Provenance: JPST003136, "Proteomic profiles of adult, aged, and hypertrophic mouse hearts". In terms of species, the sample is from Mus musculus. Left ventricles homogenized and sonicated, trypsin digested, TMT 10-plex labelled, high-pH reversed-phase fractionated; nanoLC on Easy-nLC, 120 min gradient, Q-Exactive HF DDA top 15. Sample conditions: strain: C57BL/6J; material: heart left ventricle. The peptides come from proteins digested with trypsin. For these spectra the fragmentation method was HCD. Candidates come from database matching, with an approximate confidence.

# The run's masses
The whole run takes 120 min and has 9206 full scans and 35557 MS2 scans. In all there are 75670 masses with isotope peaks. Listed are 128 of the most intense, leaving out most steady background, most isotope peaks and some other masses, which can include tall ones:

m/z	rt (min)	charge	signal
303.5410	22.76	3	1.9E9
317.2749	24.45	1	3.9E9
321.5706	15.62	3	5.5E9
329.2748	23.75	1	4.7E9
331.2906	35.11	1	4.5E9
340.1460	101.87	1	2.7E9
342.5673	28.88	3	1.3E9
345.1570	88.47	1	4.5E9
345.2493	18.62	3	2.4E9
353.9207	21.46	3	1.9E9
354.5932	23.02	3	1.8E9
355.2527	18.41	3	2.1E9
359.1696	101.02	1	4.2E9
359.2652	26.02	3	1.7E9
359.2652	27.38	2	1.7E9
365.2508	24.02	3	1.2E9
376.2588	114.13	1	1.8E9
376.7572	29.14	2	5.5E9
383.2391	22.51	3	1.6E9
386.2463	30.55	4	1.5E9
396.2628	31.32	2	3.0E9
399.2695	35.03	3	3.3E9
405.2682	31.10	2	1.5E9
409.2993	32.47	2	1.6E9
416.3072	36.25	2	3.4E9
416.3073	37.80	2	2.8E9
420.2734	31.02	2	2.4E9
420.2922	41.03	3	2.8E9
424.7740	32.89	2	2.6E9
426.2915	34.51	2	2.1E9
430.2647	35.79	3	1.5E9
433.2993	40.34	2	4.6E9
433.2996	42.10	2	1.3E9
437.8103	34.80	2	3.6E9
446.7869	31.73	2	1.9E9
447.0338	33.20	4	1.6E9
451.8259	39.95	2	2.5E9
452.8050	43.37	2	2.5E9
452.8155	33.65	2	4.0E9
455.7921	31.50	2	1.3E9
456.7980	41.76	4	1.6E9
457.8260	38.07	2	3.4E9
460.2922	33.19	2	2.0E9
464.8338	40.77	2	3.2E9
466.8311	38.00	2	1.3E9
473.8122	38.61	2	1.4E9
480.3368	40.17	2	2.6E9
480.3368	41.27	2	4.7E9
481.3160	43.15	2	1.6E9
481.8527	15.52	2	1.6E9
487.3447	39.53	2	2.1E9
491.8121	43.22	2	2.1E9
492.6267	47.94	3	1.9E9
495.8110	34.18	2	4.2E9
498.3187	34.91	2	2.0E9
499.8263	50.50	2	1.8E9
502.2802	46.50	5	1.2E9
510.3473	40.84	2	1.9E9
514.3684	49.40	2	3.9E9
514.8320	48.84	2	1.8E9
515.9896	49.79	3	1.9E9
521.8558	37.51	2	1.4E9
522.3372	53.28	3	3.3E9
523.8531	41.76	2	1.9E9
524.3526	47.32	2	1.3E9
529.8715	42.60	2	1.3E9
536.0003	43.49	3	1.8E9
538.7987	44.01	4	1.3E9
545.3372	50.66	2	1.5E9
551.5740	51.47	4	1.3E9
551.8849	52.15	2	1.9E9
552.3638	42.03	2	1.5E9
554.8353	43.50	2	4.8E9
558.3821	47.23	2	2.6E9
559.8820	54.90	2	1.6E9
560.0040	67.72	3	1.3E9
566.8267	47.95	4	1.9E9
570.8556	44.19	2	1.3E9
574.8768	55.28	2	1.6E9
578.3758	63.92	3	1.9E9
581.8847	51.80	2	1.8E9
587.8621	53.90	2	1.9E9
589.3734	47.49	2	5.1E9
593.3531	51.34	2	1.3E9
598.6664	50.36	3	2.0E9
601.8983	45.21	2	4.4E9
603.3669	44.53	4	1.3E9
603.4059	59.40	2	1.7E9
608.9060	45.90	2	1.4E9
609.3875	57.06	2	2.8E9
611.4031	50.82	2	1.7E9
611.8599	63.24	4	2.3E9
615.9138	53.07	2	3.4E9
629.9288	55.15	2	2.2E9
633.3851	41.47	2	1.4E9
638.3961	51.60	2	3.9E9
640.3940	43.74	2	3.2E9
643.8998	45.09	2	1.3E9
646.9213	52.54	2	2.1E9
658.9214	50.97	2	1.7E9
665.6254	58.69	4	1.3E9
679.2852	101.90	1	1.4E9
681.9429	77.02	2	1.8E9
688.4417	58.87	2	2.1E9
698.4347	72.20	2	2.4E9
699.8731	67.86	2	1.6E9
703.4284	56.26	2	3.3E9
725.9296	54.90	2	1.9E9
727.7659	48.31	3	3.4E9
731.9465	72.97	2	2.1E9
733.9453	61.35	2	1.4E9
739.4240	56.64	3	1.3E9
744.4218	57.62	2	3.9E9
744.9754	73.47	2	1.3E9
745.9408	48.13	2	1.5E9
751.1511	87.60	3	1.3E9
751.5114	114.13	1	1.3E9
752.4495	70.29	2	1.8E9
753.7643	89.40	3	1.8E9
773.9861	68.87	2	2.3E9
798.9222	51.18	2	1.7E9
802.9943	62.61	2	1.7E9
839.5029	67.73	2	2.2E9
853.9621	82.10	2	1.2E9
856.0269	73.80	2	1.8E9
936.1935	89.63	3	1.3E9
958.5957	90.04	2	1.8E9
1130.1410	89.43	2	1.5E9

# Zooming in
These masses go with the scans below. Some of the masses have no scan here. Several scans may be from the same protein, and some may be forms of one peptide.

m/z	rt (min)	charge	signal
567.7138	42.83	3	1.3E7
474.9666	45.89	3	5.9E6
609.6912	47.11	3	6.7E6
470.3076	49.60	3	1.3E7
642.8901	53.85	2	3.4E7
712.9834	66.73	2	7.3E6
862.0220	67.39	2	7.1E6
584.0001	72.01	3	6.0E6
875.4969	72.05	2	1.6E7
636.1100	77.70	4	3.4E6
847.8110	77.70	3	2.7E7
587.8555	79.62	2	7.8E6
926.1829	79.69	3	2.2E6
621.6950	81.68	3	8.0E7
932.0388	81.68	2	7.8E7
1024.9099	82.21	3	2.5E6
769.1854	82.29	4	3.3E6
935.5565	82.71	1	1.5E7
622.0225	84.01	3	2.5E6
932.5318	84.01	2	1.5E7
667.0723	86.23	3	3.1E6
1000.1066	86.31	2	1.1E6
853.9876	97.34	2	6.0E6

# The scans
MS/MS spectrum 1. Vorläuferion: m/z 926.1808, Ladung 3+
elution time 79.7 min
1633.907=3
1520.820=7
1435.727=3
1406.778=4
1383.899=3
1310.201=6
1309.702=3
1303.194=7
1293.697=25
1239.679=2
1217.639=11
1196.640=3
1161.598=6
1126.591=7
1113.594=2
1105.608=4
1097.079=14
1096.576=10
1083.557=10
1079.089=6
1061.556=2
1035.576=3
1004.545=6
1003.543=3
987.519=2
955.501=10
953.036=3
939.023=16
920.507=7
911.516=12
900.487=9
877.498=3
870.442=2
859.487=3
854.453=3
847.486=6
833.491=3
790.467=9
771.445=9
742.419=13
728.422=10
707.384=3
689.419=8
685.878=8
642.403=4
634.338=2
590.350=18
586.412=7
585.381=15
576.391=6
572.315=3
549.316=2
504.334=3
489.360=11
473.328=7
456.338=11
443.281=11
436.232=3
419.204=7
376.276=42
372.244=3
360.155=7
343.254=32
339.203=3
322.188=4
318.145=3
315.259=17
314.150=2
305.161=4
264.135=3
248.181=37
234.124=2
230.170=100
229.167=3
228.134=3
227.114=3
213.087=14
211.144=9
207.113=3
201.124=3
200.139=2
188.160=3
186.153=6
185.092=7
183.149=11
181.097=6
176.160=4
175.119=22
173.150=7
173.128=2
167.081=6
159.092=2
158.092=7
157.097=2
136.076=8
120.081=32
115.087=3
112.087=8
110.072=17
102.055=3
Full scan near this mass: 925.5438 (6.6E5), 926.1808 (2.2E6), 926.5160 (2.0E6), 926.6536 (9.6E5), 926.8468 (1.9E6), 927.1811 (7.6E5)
Best hit: (tmt)-LLEGEESRINLPIQTFSALNFR
Certainty: 99%
Protein: Desmin (Des, P31001)
Marked peaks:
ion	m/z
y1	175.119
y2	322.188
y3	436.232
y4	549.316
y6	707.384
y7	854.453
y8	955.501
y9	1083.557
y10	1196.640
y11	1293.697
y12	1406.778
y13	1520.820
y14	1633.907
y16²⁺	939.023
y17²⁺	1003.543
y19²⁺	1096.576
y21²⁺	1217.639
b1	343.254
b2	456.338
b3	585.381
b4	642.403
b5	771.445
b6	900.487
b7	987.519
b8²⁺	572.315
b10²⁺	685.878
b11²⁺	742.419
b13²⁺	847.486
b14²⁺	911.516
b16²⁺	1035.576
b17²⁺	1079.089
y1-NH3	158.092
y2-NH3	305.161
y3-NH3	419.204
b8-NH3	1126.591
b9-NH3	1239.679
b15-H2O²⁺	953.036
b18-H2O²⁺	1105.608
a1	315.259
precursor-NH3³⁺	920.507
LP-CO internal	183.149
IN-CO internal	200.139
LP internal	211.144
IN internal	228.134
PIQ internal	339.203
immonium E	102.055
immonium R-NH3	112.087
immonium F	120.081
tag ion	230.170
y19²⁺ M+1	1097.079

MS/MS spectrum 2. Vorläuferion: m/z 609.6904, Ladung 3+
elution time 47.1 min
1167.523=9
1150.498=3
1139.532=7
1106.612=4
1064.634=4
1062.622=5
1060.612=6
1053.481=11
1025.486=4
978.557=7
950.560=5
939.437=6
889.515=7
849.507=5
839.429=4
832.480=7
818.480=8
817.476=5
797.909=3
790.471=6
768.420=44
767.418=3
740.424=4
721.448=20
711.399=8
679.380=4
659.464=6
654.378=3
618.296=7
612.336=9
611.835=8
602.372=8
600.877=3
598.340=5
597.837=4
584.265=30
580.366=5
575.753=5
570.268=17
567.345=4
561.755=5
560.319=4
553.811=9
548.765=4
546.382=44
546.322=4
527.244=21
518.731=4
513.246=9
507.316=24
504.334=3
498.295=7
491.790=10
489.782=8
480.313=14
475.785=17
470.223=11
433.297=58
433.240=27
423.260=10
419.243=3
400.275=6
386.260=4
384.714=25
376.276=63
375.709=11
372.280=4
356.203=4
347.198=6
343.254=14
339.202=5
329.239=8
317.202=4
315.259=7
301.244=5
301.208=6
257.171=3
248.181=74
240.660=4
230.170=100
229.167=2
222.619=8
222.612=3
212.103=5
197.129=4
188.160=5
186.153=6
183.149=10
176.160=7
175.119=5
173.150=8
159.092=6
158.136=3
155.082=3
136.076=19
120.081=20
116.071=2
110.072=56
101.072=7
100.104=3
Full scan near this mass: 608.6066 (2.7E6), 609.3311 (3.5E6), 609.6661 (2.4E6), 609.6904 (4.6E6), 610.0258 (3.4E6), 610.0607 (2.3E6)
Best hit: (tmt)-IHSSGGPLQITMK(tmt)
Certainty: 99%
Protein: Phosphopantothenate--cysteine ligase (Ppcs, Q8VDG5)
Marked peaks:
ion	m/z
y1	376.276
y2	507.316
y4	721.448
y5	849.507
b1	343.254
b2	480.313
b2²⁺	240.660
b3	567.345
b4	654.378
b5	711.399
b5²⁺	356.203
b6	768.420
b6²⁺	384.714
b7²⁺	433.240
b8	978.557
b8²⁺	489.782
b9	1106.612
b9²⁺	553.811
y5-NH3	832.480
b5-H2O²⁺	347.198
b6-H2O²⁺	375.709
a1	315.259
a6	740.424
a8	950.560
GGP internal	212.103
PLQ internal	339.202
immonium Q	101.072
immonium H	110.072
tag ion	230.170

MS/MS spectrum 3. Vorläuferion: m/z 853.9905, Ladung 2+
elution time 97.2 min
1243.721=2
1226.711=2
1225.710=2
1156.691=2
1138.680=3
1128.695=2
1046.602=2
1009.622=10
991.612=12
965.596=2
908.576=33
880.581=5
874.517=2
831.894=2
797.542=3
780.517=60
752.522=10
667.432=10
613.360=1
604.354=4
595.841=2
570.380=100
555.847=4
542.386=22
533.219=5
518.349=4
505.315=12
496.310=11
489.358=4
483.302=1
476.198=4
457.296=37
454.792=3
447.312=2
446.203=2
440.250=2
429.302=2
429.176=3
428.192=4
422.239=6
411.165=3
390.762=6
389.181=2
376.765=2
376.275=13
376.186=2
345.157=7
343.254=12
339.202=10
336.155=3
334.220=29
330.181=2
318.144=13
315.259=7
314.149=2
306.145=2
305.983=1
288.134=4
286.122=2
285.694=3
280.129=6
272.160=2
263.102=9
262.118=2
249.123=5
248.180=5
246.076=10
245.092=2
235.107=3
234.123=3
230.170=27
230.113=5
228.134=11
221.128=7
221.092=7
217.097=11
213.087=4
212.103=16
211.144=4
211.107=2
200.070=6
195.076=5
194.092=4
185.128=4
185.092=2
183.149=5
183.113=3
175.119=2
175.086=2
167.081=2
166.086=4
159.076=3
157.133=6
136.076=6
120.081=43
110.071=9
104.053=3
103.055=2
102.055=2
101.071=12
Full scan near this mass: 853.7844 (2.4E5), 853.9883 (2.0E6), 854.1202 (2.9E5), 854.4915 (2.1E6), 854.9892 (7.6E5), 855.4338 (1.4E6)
Best hit: (tmt)-INLPIQTFSALNF
Certainty: 99%
Protein: Desmin (Des, P31001)
Marked peaks:
ion	m/z
y1	166.086
y2	280.129
b1	343.254
b2	457.296
b3	570.380
b4	667.432
b5	780.517
b6	908.576
b7	1009.622
b8	1156.691
b9	1243.721
y2-H2O	262.118
y2-NH3	263.102
y3-NH3	376.186
b7-H2O	991.612
b8-H2O	1138.680
b9-H2O	1225.710
a1	315.259
a2	429.302
a3	542.386
a5	752.522
a6	880.581
a8	1128.695
AL-CO internal	157.133
SA internal	159.076
LP-CO internal	183.149
AL internal	185.128
LP internal	211.144
QT-H2O internal	212.103
FS-H2O internal	217.097
TF-CO internal	221.128
NL internal	228.134
QT internal	230.113
FS internal	235.107
TF internal	249.123
SAL internal	272.160
FSA-H2O internal	288.134
FSA internal	306.145
TFS-H2O internal	318.144
TFS internal	336.155
PIQ internal	339.202
PIQT internal	440.250
immonium Q	101.071
immonium F	120.081
tag ion	230.170
b9-H2O M+1	1226.711

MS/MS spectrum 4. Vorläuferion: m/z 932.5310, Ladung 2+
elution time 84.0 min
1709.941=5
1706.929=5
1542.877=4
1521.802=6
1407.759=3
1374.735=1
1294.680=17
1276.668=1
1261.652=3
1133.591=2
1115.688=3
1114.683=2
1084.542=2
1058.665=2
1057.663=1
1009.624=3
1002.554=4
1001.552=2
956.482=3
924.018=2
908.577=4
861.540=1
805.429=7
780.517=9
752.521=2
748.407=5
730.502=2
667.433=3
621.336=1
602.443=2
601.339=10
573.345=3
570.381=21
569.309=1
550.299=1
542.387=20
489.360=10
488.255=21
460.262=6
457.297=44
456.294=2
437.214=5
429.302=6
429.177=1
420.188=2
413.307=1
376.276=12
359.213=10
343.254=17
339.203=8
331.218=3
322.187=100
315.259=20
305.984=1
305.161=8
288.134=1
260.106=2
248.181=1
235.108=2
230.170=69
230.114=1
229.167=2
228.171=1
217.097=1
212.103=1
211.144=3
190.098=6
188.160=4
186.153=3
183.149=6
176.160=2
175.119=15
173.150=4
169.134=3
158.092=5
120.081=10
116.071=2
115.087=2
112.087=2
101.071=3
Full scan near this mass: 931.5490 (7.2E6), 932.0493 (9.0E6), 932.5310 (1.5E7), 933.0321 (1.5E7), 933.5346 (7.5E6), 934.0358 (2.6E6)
Compared with scan 3, this peptide measures about 157.08 Da heavier. Recurring here: scan 3's b1, b2, b3, b4, b5, b6 and b7. Moved by the same mass: scan 3's y2 to 437.214 (y3 here).
Best hit: (tmt)-INLPIQTFSALN(deam)FR
Certainty: 99%
Protein: Desmin (Des, P31001)
Marked peaks:
ion	m/z
y1	175.119
y2	322.187
y3	437.214
y4	550.299
y5	621.336
y8	956.482
y9	1084.542
y11	1294.680
y12	1407.759
y13	1521.802
b1	343.254
b2	457.297
b3	570.381
b4	667.433
b5	780.517
b6	908.577
b7	1009.624
b12	1542.877
y1-NH3	158.092
y2-NH3	305.161
y3-NH3	420.188
y11-H2O	1276.668
a1	315.259
a2	429.302
a3	542.387
a5	752.521
precursor-NH3²⁺	924.018
LP-CO internal	183.149
LP internal	211.144
QT-H2O internal	212.103
FS-H2O internal	217.097
QT internal	230.114
FS internal	235.108
PIQ internal	339.203
immonium Q	101.071
immonium R-NH3	112.087
immonium F	120.081
tag ion	230.170

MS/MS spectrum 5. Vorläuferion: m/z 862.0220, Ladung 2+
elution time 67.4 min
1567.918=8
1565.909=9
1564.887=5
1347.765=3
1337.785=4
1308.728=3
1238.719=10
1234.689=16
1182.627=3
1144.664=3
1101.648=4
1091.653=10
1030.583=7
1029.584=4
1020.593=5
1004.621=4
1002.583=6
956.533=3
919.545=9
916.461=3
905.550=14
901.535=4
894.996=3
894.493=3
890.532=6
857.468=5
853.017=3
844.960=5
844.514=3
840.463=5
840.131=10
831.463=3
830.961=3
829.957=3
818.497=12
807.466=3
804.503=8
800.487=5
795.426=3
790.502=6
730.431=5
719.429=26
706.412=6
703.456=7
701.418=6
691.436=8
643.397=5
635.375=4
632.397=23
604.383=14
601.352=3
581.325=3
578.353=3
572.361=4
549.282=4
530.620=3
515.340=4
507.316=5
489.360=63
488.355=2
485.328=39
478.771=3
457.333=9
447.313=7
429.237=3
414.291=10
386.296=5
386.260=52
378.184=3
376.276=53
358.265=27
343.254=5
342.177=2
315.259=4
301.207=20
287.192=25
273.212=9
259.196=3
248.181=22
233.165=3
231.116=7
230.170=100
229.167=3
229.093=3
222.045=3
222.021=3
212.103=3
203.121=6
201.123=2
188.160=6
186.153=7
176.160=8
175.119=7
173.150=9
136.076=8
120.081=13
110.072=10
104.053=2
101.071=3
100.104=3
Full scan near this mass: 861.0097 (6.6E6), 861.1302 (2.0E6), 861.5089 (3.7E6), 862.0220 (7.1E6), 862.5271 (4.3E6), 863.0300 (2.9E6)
Best hit: (tmt)-GVVFSVTTVDLK(tmt)
Certainty: 99%
Protein: Chloride intracellular channel protein 4 (Clic4, Q9QYB1)
Marked peaks:
ion	m/z
y1	376.276
y2	489.360
y3	604.383
y4	703.456
y5	804.503
y6	905.550
y7	1004.621
y8	1091.653
y9	1238.719
y10	1337.785
b1	287.192
b2	386.260
b3	485.328
b4	632.397
b5	719.429
b6	818.497
b7	919.545
b8	1020.593
b10	1234.689
b11	1347.765
b5-H2O	701.418
b6-H2O	800.487
b7-H2O	901.535
b8-H2O	1002.583
b9-H2O	1101.648
a1	259.196
a2	358.265
a3	457.333
a5	691.436
a6	790.502
precursor-H2O²⁺	853.017
VT internal	201.123
TVDL internal	429.237
immonium F	120.081
tag ion	230.170

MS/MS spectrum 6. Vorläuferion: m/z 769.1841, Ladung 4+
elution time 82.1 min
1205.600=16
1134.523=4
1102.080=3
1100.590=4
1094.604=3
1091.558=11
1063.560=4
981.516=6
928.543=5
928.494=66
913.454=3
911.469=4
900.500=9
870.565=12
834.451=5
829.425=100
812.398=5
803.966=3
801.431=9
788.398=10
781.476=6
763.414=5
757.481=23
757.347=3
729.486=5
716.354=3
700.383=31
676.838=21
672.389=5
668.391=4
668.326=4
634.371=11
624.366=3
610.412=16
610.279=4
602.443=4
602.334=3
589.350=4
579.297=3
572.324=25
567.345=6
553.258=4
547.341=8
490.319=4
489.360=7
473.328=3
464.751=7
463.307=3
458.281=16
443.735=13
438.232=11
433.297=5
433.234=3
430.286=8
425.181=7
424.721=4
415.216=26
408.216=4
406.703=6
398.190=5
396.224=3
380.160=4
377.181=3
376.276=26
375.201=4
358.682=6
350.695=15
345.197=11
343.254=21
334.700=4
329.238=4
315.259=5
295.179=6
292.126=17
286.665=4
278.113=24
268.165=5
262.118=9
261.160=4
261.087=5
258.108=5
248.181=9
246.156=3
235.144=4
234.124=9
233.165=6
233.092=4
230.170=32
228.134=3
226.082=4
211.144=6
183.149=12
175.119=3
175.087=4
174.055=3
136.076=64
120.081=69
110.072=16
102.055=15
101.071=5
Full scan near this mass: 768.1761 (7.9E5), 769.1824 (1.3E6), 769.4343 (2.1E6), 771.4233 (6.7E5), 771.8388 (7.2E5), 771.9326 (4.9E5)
Best hit: (tmt)-IPIGFIPLGQTSSLSHTLFAESGNK(tmt) picked at isotope +1
Certainty: 98%
Protein: Acylglycerol kinase, mitochondrial (Agk, Q9ESW4)
Marked peaks:
ion	m/z
y1	376.276
y2	490.319
y3	547.341
y4	634.371
y5	763.414
y6	834.451
y7	981.516
y8	1094.604
y19²⁺	1102.080
b1	343.254
b4	610.412
b5	757.481
b6	870.565
y13-H2O²⁺	801.431
a1	315.259
a5	729.486
PIG internal	268.165
PLGQ internal	396.224
immonium Q	101.071
immonium E	102.055
immonium H	110.072
immonium F	120.081
tag ion	230.170

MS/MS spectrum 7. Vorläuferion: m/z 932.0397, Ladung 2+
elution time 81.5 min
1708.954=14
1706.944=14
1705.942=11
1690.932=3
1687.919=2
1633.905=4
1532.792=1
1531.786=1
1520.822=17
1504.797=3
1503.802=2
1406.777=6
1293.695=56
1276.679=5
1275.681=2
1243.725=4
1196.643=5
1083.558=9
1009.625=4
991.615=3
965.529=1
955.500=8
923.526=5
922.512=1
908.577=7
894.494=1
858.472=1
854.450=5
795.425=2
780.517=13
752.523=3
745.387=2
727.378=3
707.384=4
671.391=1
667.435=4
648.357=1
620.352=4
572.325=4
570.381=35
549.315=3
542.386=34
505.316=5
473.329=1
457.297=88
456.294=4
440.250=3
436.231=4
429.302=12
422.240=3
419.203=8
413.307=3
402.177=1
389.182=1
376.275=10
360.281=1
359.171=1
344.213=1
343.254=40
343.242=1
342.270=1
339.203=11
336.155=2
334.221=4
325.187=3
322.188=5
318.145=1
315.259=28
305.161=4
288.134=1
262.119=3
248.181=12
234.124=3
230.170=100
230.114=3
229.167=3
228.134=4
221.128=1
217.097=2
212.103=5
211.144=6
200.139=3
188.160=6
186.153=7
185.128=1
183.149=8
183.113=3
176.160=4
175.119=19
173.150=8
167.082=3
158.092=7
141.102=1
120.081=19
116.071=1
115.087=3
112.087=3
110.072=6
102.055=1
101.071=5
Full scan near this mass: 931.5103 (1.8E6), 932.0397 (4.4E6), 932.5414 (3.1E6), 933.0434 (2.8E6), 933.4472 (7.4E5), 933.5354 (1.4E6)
Against scan 4, the neutral mass is about 0.98 Da lighter. Shared peaks include scan 4's b2, b3, b4, b5, b6, b7, y1 and y2. Moved by the same mass: scan 4's y3 to 436.231, y4 to 549.315, y5 to 620.352, y8 to 955.500, y9 to 1083.558.
Best hit: (tmt)-INLPIQTFSALNFR
Certainty: 99%
Protein: Desmin (Des, P31001)
Marked peaks:
ion	m/z
y1	175.119
y2	322.188
y3	436.231
y4	549.315
y5	620.352
y6	707.384
y7	854.450
y8	955.500
y9	1083.558
y10	1196.643
y11	1293.695
y12	1406.777
y13	1520.822
b1	343.254
b2	457.297
b3	570.381
b4	667.435
b5	780.517
b6	908.577
b7	1009.625
b9	1243.725
y1-NH3	158.092
y2-NH3	305.161
y3-NH3	419.203
y11-H2O	1275.681
y11-NH3	1276.679
y13-NH3	1503.802
b7-H2O	991.615
a1	315.259
a2	429.302
a3	542.386
a5	752.523
precursor-NH3²⁺	923.526
LP-CO internal	183.149
AL internal	185.128
NL-CO internal	200.139
LP internal	211.144
QT-H2O internal	212.103
NL internal	228.134
QT internal	230.114
NF-CO internal	234.124
NF internal	262.119
TFS-H2O internal	318.145
NLP internal	325.187
TFS internal	336.155
PIQ internal	339.203
PIQT internal	440.250
immonium Q	101.071
immonium R-NH3	112.087
immonium F	120.081
tag ion	230.170
y13-NH3 M+1	1504.797

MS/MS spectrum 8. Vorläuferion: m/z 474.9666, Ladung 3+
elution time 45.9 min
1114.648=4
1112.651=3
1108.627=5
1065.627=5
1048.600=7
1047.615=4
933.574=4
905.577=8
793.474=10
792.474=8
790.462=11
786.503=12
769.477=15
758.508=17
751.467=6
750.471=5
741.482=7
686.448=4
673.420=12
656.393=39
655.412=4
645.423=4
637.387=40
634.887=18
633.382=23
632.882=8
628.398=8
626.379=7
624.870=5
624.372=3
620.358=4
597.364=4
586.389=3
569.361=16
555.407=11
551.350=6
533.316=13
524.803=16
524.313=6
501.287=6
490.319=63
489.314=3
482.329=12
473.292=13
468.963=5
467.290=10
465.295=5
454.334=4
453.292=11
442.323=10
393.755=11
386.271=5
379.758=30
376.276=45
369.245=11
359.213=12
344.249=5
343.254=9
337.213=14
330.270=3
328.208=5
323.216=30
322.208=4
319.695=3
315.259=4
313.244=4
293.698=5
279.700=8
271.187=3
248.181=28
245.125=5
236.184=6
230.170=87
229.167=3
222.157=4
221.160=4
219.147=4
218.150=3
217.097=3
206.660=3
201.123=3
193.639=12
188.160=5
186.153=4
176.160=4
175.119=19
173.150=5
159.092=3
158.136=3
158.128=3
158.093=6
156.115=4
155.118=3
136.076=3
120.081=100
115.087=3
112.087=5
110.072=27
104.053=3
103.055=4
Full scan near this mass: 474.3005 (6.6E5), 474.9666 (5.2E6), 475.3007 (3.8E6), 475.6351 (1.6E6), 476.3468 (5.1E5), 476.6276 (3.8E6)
Best hit: (tmt)-RLSSLFNK(tmt)
Certainty: 99%
Protein: Protein phosphatase 1 regulatory subunit 12B (Ppp1r12b, Q8BG95)
Marked peaks:
ion	m/z
y1	376.276
y2	490.319
y3	637.387
y4	750.471
b1	386.271
b1²⁺	193.639
b3	586.389
b3²⁺	293.698
b4	673.420
b4²⁺	337.213
b5	786.503
b5²⁺	393.755
b6	933.574
b6²⁺	467.290
b7	1047.615
b7²⁺	524.313
y2-NH3	473.292
y3-NH3	620.358
b2-NH3	482.329
b3-NH3	569.361
b4-H2O	655.412
b4-NH3	656.393
b4-H2O²⁺	328.208
b5-NH3	769.477
a4	645.423
a5	758.508
a6	905.577
precursor-H2O³⁺	468.963
LS internal	201.123
immonium R-NH3	112.087
immonium F	120.081
tag ion	230.170

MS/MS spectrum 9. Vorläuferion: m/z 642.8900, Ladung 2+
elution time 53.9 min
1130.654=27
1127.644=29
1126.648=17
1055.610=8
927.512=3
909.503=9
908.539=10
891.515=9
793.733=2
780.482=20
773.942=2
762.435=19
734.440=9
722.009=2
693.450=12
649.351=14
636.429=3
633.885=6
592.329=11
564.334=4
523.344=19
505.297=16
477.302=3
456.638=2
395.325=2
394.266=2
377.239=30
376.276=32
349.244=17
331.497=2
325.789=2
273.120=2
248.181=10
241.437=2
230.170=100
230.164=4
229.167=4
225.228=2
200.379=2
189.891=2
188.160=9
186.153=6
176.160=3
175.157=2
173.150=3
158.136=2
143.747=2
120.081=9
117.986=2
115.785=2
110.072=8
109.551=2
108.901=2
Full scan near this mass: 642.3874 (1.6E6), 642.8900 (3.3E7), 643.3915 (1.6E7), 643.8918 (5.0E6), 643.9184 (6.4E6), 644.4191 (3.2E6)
Best hit: (tmt)-FQSGLFK(tmt)
Certainty: 99%
Protein: Protein phosphatase 1 regulatory subunit 12B (Ppp1r12b, Q8BG95)
Marked peaks:
ion	m/z
y1	376.276
y2	523.344
y3	636.429
y4	693.450
y5	780.482
y6	908.539
b1	377.239
b2	505.297
b3	592.329
b4	649.351
b5	762.435
b6	909.503
y6-NH3	891.515
a1	349.244
a2	477.302
a3	564.334
a5	734.440
precursor-H2O²⁺	633.885
QSG internal	273.120
immonium F	120.081
tag ion	230.170

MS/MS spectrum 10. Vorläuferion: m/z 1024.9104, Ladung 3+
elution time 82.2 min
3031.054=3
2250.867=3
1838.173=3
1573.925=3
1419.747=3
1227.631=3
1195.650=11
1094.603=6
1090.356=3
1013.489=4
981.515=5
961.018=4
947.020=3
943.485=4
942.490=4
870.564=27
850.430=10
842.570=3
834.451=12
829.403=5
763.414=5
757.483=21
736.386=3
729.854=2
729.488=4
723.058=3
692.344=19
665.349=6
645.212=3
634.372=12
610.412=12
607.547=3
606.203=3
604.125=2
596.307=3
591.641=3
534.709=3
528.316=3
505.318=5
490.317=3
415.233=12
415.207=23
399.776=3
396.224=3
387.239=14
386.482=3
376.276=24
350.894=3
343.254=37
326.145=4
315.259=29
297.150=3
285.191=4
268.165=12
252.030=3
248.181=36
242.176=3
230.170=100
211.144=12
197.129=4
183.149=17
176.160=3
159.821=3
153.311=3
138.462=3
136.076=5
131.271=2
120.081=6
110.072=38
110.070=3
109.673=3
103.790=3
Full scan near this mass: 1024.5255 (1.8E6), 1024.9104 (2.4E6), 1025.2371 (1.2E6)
Best hit: (tmt)-IPIGFIPLGQTSSLSHTLFAESGNK(tmt)
Certainty: 99%
Protein: Acylglycerol kinase, mitochondrial (Agk, Q9ESW4)
Marked peaks:
ion	m/z
y1	376.276
y2	490.317
y4	634.372
y5	763.414
y6	834.451
y7	981.515
y8	1094.603
y9	1195.650
y11	1419.747
b1	343.254
b4	610.412
b5	757.483
b6	870.564
a1	315.259
a5	729.488
a6	842.570
PIG internal	268.165
SHT internal	326.145
PLGQ internal	396.224
PIGF internal	415.233
PIGFI internal	528.316
immonium H	110.072
immonium F	120.081
tag ion	230.170

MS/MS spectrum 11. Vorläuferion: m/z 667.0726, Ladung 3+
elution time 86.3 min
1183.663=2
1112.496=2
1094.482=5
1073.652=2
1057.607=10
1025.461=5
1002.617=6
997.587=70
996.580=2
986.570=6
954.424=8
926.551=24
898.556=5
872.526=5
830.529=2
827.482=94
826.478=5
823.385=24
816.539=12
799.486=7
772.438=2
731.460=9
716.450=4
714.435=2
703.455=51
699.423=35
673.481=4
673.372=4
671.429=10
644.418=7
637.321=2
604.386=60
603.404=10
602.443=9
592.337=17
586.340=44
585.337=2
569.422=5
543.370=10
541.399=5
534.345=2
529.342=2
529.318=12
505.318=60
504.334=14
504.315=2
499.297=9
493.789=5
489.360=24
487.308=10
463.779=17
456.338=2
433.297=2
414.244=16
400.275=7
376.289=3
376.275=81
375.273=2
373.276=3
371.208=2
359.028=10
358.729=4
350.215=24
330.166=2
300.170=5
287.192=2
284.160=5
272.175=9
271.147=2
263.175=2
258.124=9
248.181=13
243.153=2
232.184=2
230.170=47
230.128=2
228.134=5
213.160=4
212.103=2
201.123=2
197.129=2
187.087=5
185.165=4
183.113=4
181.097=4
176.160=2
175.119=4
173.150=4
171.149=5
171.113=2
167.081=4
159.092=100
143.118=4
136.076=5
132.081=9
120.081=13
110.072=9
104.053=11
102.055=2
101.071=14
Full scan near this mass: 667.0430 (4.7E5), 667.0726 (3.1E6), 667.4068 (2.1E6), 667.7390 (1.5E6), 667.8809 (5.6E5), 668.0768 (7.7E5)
Best hit: (tmt)-GLEGLQVAWLVVEK(tmt)
Certainty: 99%
Protein: Mitogen-activated protein kinase kinase kinase 20 (Map3k20, Q9ESL4)
Marked peaks:
ion	m/z
y1	376.275
y2	505.318
y3	604.386
y4	703.455
y5	816.539
y6	1002.617
y7	1073.652
b1	287.192
b2	400.275
b3	529.318
b4	586.340
b5	699.423
b6	827.482
b7	926.551
b8	997.587
b9	1183.663
y2-H2O	487.308
a5	671.429
a6	799.486
a7	898.556
GL-CO internal	143.118
GL internal	171.113
LV-CO internal	185.165
LV internal	213.160
QV internal	228.134
AW-CO internal	230.128
AW internal	258.124
WL-CO internal	272.175
WL internal	300.170
AWL internal	371.208
immonium Q	101.071
immonium E	102.055
immonium W	159.092
tag ion	230.170

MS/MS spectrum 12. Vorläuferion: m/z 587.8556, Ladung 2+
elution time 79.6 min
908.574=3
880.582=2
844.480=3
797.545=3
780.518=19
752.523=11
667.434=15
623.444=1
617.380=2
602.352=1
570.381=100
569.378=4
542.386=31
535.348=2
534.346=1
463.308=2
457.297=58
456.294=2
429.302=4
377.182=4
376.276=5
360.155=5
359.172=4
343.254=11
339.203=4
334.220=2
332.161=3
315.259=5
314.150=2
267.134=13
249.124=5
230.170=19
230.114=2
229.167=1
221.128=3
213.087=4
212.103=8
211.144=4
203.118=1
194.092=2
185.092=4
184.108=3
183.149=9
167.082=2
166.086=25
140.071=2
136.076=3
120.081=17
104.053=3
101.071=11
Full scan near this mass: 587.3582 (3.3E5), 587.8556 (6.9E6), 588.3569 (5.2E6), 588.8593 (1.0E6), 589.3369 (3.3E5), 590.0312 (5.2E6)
Against scan 3, the neutral mass is about 532.27 Da lighter. The peaks in common include that scan's b1, b2, b3, b4, b5, b6 and y1.
Best hit: (tmt)-INLPIQTF
Certainty: 99%
Protein: Desmin (Des, P31001)
Marked peaks:
ion	m/z
y1	166.086
y2	267.134
b1	343.254
b2	457.297
b3	570.381
b4	667.434
b5	780.518
b6	908.574
y2-H2O	249.124
y3-H2O	377.182
a1	315.259
a2	429.302
a3	542.386
a5	752.523
a6	880.582
LP-CO internal	183.149
LP internal	211.144
QT-H2O internal	212.103
QT internal	230.114
PIQ internal	339.203
immonium Q	101.071
immonium F	120.081
tag ion	230.170

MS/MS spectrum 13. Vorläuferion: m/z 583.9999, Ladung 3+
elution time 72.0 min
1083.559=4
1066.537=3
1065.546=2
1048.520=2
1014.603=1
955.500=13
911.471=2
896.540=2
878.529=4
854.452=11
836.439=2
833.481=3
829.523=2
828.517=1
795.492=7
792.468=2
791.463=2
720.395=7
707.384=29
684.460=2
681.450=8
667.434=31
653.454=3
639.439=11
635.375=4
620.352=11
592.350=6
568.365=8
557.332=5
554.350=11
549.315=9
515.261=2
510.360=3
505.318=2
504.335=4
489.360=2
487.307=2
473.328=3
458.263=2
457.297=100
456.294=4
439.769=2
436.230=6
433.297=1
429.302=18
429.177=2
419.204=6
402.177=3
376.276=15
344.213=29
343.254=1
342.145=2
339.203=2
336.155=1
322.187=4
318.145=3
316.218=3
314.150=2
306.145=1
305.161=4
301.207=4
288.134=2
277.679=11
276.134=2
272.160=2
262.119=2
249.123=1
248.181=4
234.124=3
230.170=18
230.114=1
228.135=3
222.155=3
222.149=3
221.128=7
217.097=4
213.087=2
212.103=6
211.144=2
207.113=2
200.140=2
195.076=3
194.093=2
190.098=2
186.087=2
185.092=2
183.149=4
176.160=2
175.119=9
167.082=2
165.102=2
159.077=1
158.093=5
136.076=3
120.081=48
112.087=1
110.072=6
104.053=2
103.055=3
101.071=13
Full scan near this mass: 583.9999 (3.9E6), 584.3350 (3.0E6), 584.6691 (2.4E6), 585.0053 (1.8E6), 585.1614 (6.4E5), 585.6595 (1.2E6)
Against scan 7, the neutral mass is about 113.09 Da lighter. Shared peaks include that scan's y2, y3, y4, y5, y6, y7, y8 and y9. Moved by the same mass: scan 7's b2 to 344.213 (b1 here), b3 to 457.297 (b2 here), b4 to 554.350 (b3 here), b5 to 667.434 (b4 here), b6 to 795.492 (b5 here).
Best hit: (tmt)-NLPIQTFSALNFR
Certainty: 99%
Protein: Desmin (Des, P31001)
Marked peaks:
ion	m/z
y1	175.119
y2	322.187
y3	436.230
y4	549.315
y5	620.352
y6	707.384
y7	854.452
y8	955.500
y9	1083.559
b1	344.213
b2	457.297
b3	554.350
b4	667.434
b5	795.492
b6	896.540
y1-NH3	158.093
y2-NH3	305.161
y3-NH3	419.204
y7-H2O	836.439
y9-H2O	1065.546
y9-NH3	1066.537
b6-H2O	878.529
a1	316.218
a2	429.302
a4	639.439
SA internal	159.077
LP-CO internal	183.149
LN-CO internal	200.140
LP internal	211.144
QT-H2O internal	212.103
TF-CO internal	221.128
LN internal	228.135
QT internal	230.114
NF-CO internal	234.124
TF internal	249.123
NF internal	262.119
SAL internal	272.160
FSA-H2O internal	288.134
FSA internal	306.145
TFS-H2O internal	318.145
TFS internal	336.155
PIQ internal	339.203
immonium Q	101.071
immonium R-NH3	112.087
immonium F	120.081
tag ion	230.170

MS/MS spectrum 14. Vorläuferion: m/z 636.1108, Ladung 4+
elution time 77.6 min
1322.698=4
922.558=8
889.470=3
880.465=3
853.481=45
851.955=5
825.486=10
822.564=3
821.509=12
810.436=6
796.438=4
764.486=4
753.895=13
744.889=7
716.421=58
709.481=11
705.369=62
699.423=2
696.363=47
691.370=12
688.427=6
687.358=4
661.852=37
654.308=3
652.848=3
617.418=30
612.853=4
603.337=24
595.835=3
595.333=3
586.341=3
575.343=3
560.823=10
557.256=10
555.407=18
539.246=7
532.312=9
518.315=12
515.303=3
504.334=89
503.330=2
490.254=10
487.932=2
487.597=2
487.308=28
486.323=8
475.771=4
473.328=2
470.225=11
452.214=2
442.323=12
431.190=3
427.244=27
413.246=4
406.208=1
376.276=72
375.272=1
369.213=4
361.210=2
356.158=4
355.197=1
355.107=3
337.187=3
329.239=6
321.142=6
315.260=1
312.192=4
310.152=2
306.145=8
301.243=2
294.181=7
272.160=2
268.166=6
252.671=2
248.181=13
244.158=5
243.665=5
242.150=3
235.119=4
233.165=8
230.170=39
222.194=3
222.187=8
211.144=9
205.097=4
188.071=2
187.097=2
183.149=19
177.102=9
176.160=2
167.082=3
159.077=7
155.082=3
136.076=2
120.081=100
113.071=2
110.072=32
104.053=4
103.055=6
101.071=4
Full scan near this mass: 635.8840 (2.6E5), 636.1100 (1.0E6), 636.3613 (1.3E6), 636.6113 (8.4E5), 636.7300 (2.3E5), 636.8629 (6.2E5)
Best hit: (tmt)-MELLHPLGSDSPITGFLQK(tmt)
Certainty: 99%
Protein: Methylmalonyl-CoA epimerase, mitochondrial (Mcee, Q9D1I5)
Marked peaks:
ion	m/z
y1	376.276
y2	504.334
y2²⁺	252.671
y3	617.418
y4	764.486
y5	821.509
y6	922.558
b1	361.210
b2	490.254
b3	603.337
b4	716.421
b5	853.481
b5²⁺	427.244
b6²⁺	475.771
b7²⁺	532.312
b8²⁺	560.823
b10	1322.698
b10²⁺	661.852
b11²⁺	705.369
b12²⁺	753.895
b13²⁺	810.436
b15²⁺	889.470
y2-H2O	486.323
y2-NH3	487.308
y2-NH3²⁺	244.158
b9-H2O²⁺	595.333
b10-H2O²⁺	652.848
b11-H2O²⁺	696.363
b12-H2O²⁺	744.889
b14-H2O²⁺	851.955
b15-H2O²⁺	880.465
a3	575.343
a4	688.427
a5	825.486
TG internal	159.077
GF-CO internal	177.102
PL-CO internal	183.149
GF internal	205.097
PL internal	211.144
HP internal	235.119
LQ internal	242.150
PLG internal	268.166
ITG internal	272.160
PIT-H2O internal	294.181
TGF internal	306.145
PIT internal	312.192
PLGS internal	355.197
PITG internal	369.213
PLGSD internal	470.225
PLGSDS internal	557.256
immonium Q	101.071
immonium M	104.053
immonium H	110.072
immonium F	120.081
tag ion	230.170
b9-H2O²⁺ M+1	595.835

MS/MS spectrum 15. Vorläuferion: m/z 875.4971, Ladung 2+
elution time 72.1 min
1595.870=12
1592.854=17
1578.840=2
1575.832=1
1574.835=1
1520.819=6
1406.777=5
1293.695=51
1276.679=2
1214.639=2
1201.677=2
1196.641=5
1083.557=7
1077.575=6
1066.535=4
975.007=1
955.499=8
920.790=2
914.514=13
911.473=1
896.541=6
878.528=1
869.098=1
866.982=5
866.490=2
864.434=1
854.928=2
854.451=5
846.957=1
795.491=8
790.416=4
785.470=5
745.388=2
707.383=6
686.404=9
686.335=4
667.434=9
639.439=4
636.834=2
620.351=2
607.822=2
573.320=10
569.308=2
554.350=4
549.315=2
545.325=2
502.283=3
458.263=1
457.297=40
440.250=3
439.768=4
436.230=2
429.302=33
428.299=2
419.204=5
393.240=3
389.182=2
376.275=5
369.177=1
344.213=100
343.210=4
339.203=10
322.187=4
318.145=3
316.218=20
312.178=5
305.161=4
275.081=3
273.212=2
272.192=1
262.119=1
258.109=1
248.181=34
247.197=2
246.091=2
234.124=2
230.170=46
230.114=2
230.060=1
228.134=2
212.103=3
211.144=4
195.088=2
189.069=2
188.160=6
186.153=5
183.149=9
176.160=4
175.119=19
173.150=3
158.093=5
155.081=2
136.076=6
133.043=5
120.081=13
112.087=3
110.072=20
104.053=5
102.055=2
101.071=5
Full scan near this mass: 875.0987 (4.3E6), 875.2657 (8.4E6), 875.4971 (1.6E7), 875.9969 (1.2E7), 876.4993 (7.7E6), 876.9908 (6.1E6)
The same neutral mass as scan 13, in a different charge state and at about the same time. The peaks in common include that scan's y2, y3, y4, y5, y6, y7, y8 and y9.
Best hit: (tmt)-NLPIQTFSALNFR
Certainty: 99%
Protein: Desmin (Des, P31001)
Marked peaks:
ion	m/z
y1	175.119
y2	322.187
y3	436.230
y4	549.315
y5	620.351
y6	707.383
y7	854.451
y8	955.499
y9	1083.557
y10	1196.641
y11	1293.695
y12	1406.777
b1	344.213
b2	457.297
b3	554.350
b4	667.434
b5	795.491
b6	896.541
b9	1201.677
y1-NH3	158.093
y2-NH3	305.161
y3-NH3	419.204
y9-NH3	1066.535
y11-NH3	1276.679
b6-H2O	878.528
a1	316.218
a2	429.302
a4	639.439
precursor-H2O²⁺	866.490
precursor-NH3²⁺	866.982
LP-CO internal	183.149
LP internal	211.144
QT-H2O internal	212.103
LN internal	228.134
QT internal	230.114
NF-CO internal	234.124
NF internal	262.119
PIQ internal	339.203
PIQT internal	440.250
immonium Q	101.071
immonium R-NH3	112.087
immonium F	120.081
tag ion	230.170

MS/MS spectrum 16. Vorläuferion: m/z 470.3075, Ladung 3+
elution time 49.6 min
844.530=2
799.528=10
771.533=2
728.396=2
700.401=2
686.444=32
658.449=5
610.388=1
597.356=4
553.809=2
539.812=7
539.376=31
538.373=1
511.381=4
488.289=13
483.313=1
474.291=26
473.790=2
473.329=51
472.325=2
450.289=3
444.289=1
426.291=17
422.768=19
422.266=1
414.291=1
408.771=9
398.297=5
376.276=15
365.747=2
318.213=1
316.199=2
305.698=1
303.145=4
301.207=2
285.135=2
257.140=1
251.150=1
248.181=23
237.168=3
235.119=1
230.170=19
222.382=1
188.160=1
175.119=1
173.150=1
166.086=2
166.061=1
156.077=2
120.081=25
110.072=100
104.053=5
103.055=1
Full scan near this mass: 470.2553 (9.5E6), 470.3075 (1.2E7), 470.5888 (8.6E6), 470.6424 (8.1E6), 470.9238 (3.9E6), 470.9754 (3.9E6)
Best hit: (tmt)-PVIFLHPK(tmt)
Certainty: 99%
Protein: Methylmalonyl-CoA epimerase, mitochondrial (Mcee, Q9D1I5)
Marked peaks:
ion	m/z
y1	376.276
y2	473.329
y2²⁺	237.168
y3	610.388
y3²⁺	305.698
b2	426.291
b3	539.376
b4	686.444
b5	799.528
a2	398.297
a3	511.381
a4	658.449
a5	771.533
HP internal	235.119
LH internal	251.150
immonium H	110.072
immonium F	120.081
tag ion	230.170

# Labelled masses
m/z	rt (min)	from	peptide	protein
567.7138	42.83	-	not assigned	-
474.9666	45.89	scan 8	(tmt)-RLSSLFNK(tmt)	Ppp1r12b
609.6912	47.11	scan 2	(tmt)-IHSSGGPLQITMK(tmt)	Ppcs
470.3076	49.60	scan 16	(tmt)-PVIFLHPK(tmt)	Mcee
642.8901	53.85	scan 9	(tmt)-FQSGLFK(tmt)	Ppp1r12b
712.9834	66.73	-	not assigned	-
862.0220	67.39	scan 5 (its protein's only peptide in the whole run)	(tmt)-GVVFSVTTVDLK(tmt)	Clic4 (rests on one peptide)
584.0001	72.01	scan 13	(tmt)-NLPIQTFSALNFR	Des
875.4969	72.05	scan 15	(tmt)-NLPIQTFSALNFR	Des
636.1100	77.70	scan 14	(tmt)-MELLHPLGSDSPITGFLQK(tmt)	Mcee
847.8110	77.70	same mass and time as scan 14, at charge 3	(tmt)-MELLHPLGSDSPITGFLQK(tmt)	Mcee
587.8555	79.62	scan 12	(tmt)-INLPIQTF	Des
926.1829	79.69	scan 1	(tmt)-LLEGEESRINLPIQTFSALNFR	Des
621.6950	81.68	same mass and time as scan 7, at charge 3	(tmt)-INLPIQTFSALNFR	Des
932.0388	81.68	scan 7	(tmt)-INLPIQTFSALNFR	Des
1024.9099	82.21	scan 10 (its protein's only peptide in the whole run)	(tmt)-IPIGFIPLGQTSSLSHTLFAESGNK(tmt)	Agk (rests on one peptide)
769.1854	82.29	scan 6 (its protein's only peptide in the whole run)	(tmt)-IPIGFIPLGQTSSLSHTLFAESGNK(tmt) picked at isotope +1	Agk (rests on one peptide)
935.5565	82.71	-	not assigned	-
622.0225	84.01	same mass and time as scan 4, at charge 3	(tmt)-INLPIQTFSALN(deam)FR	Des
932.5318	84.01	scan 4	(tmt)-INLPIQTFSALN(deam)FR	Des
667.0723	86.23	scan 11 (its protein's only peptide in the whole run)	(tmt)-GLEGLQVAWLVVEK(tmt)	Map3k20 (rests on one peptide)
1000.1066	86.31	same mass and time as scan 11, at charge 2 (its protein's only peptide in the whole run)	(tmt)-GLEGLQVAWLVVEK(tmt)	Map3k20 (rests on one peptide)
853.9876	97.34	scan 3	(tmt)-INLPIQTFSALNF	Des

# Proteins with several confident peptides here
- Scans 1, 3, 4, 7, 12, 13 and 15: 5 peptides of Desmin (Des, P31001). These scans cover residues 407-428 of its 469 residues.
- Scans 8 and 9: 2 peptides of Protein phosphatase 1 regulatory subunit 12B (Ppp1r12b, Q8BG95). These scans cover residues 327-333 and 418-425 of its 976 residues.
- Scans 14 and 16: 2 peptides of Methylmalonyl-CoA epimerase, mitochondrial (Mcee, Q9D1I5). These scans cover residues 98-116 and 159-166 of its 178 residues.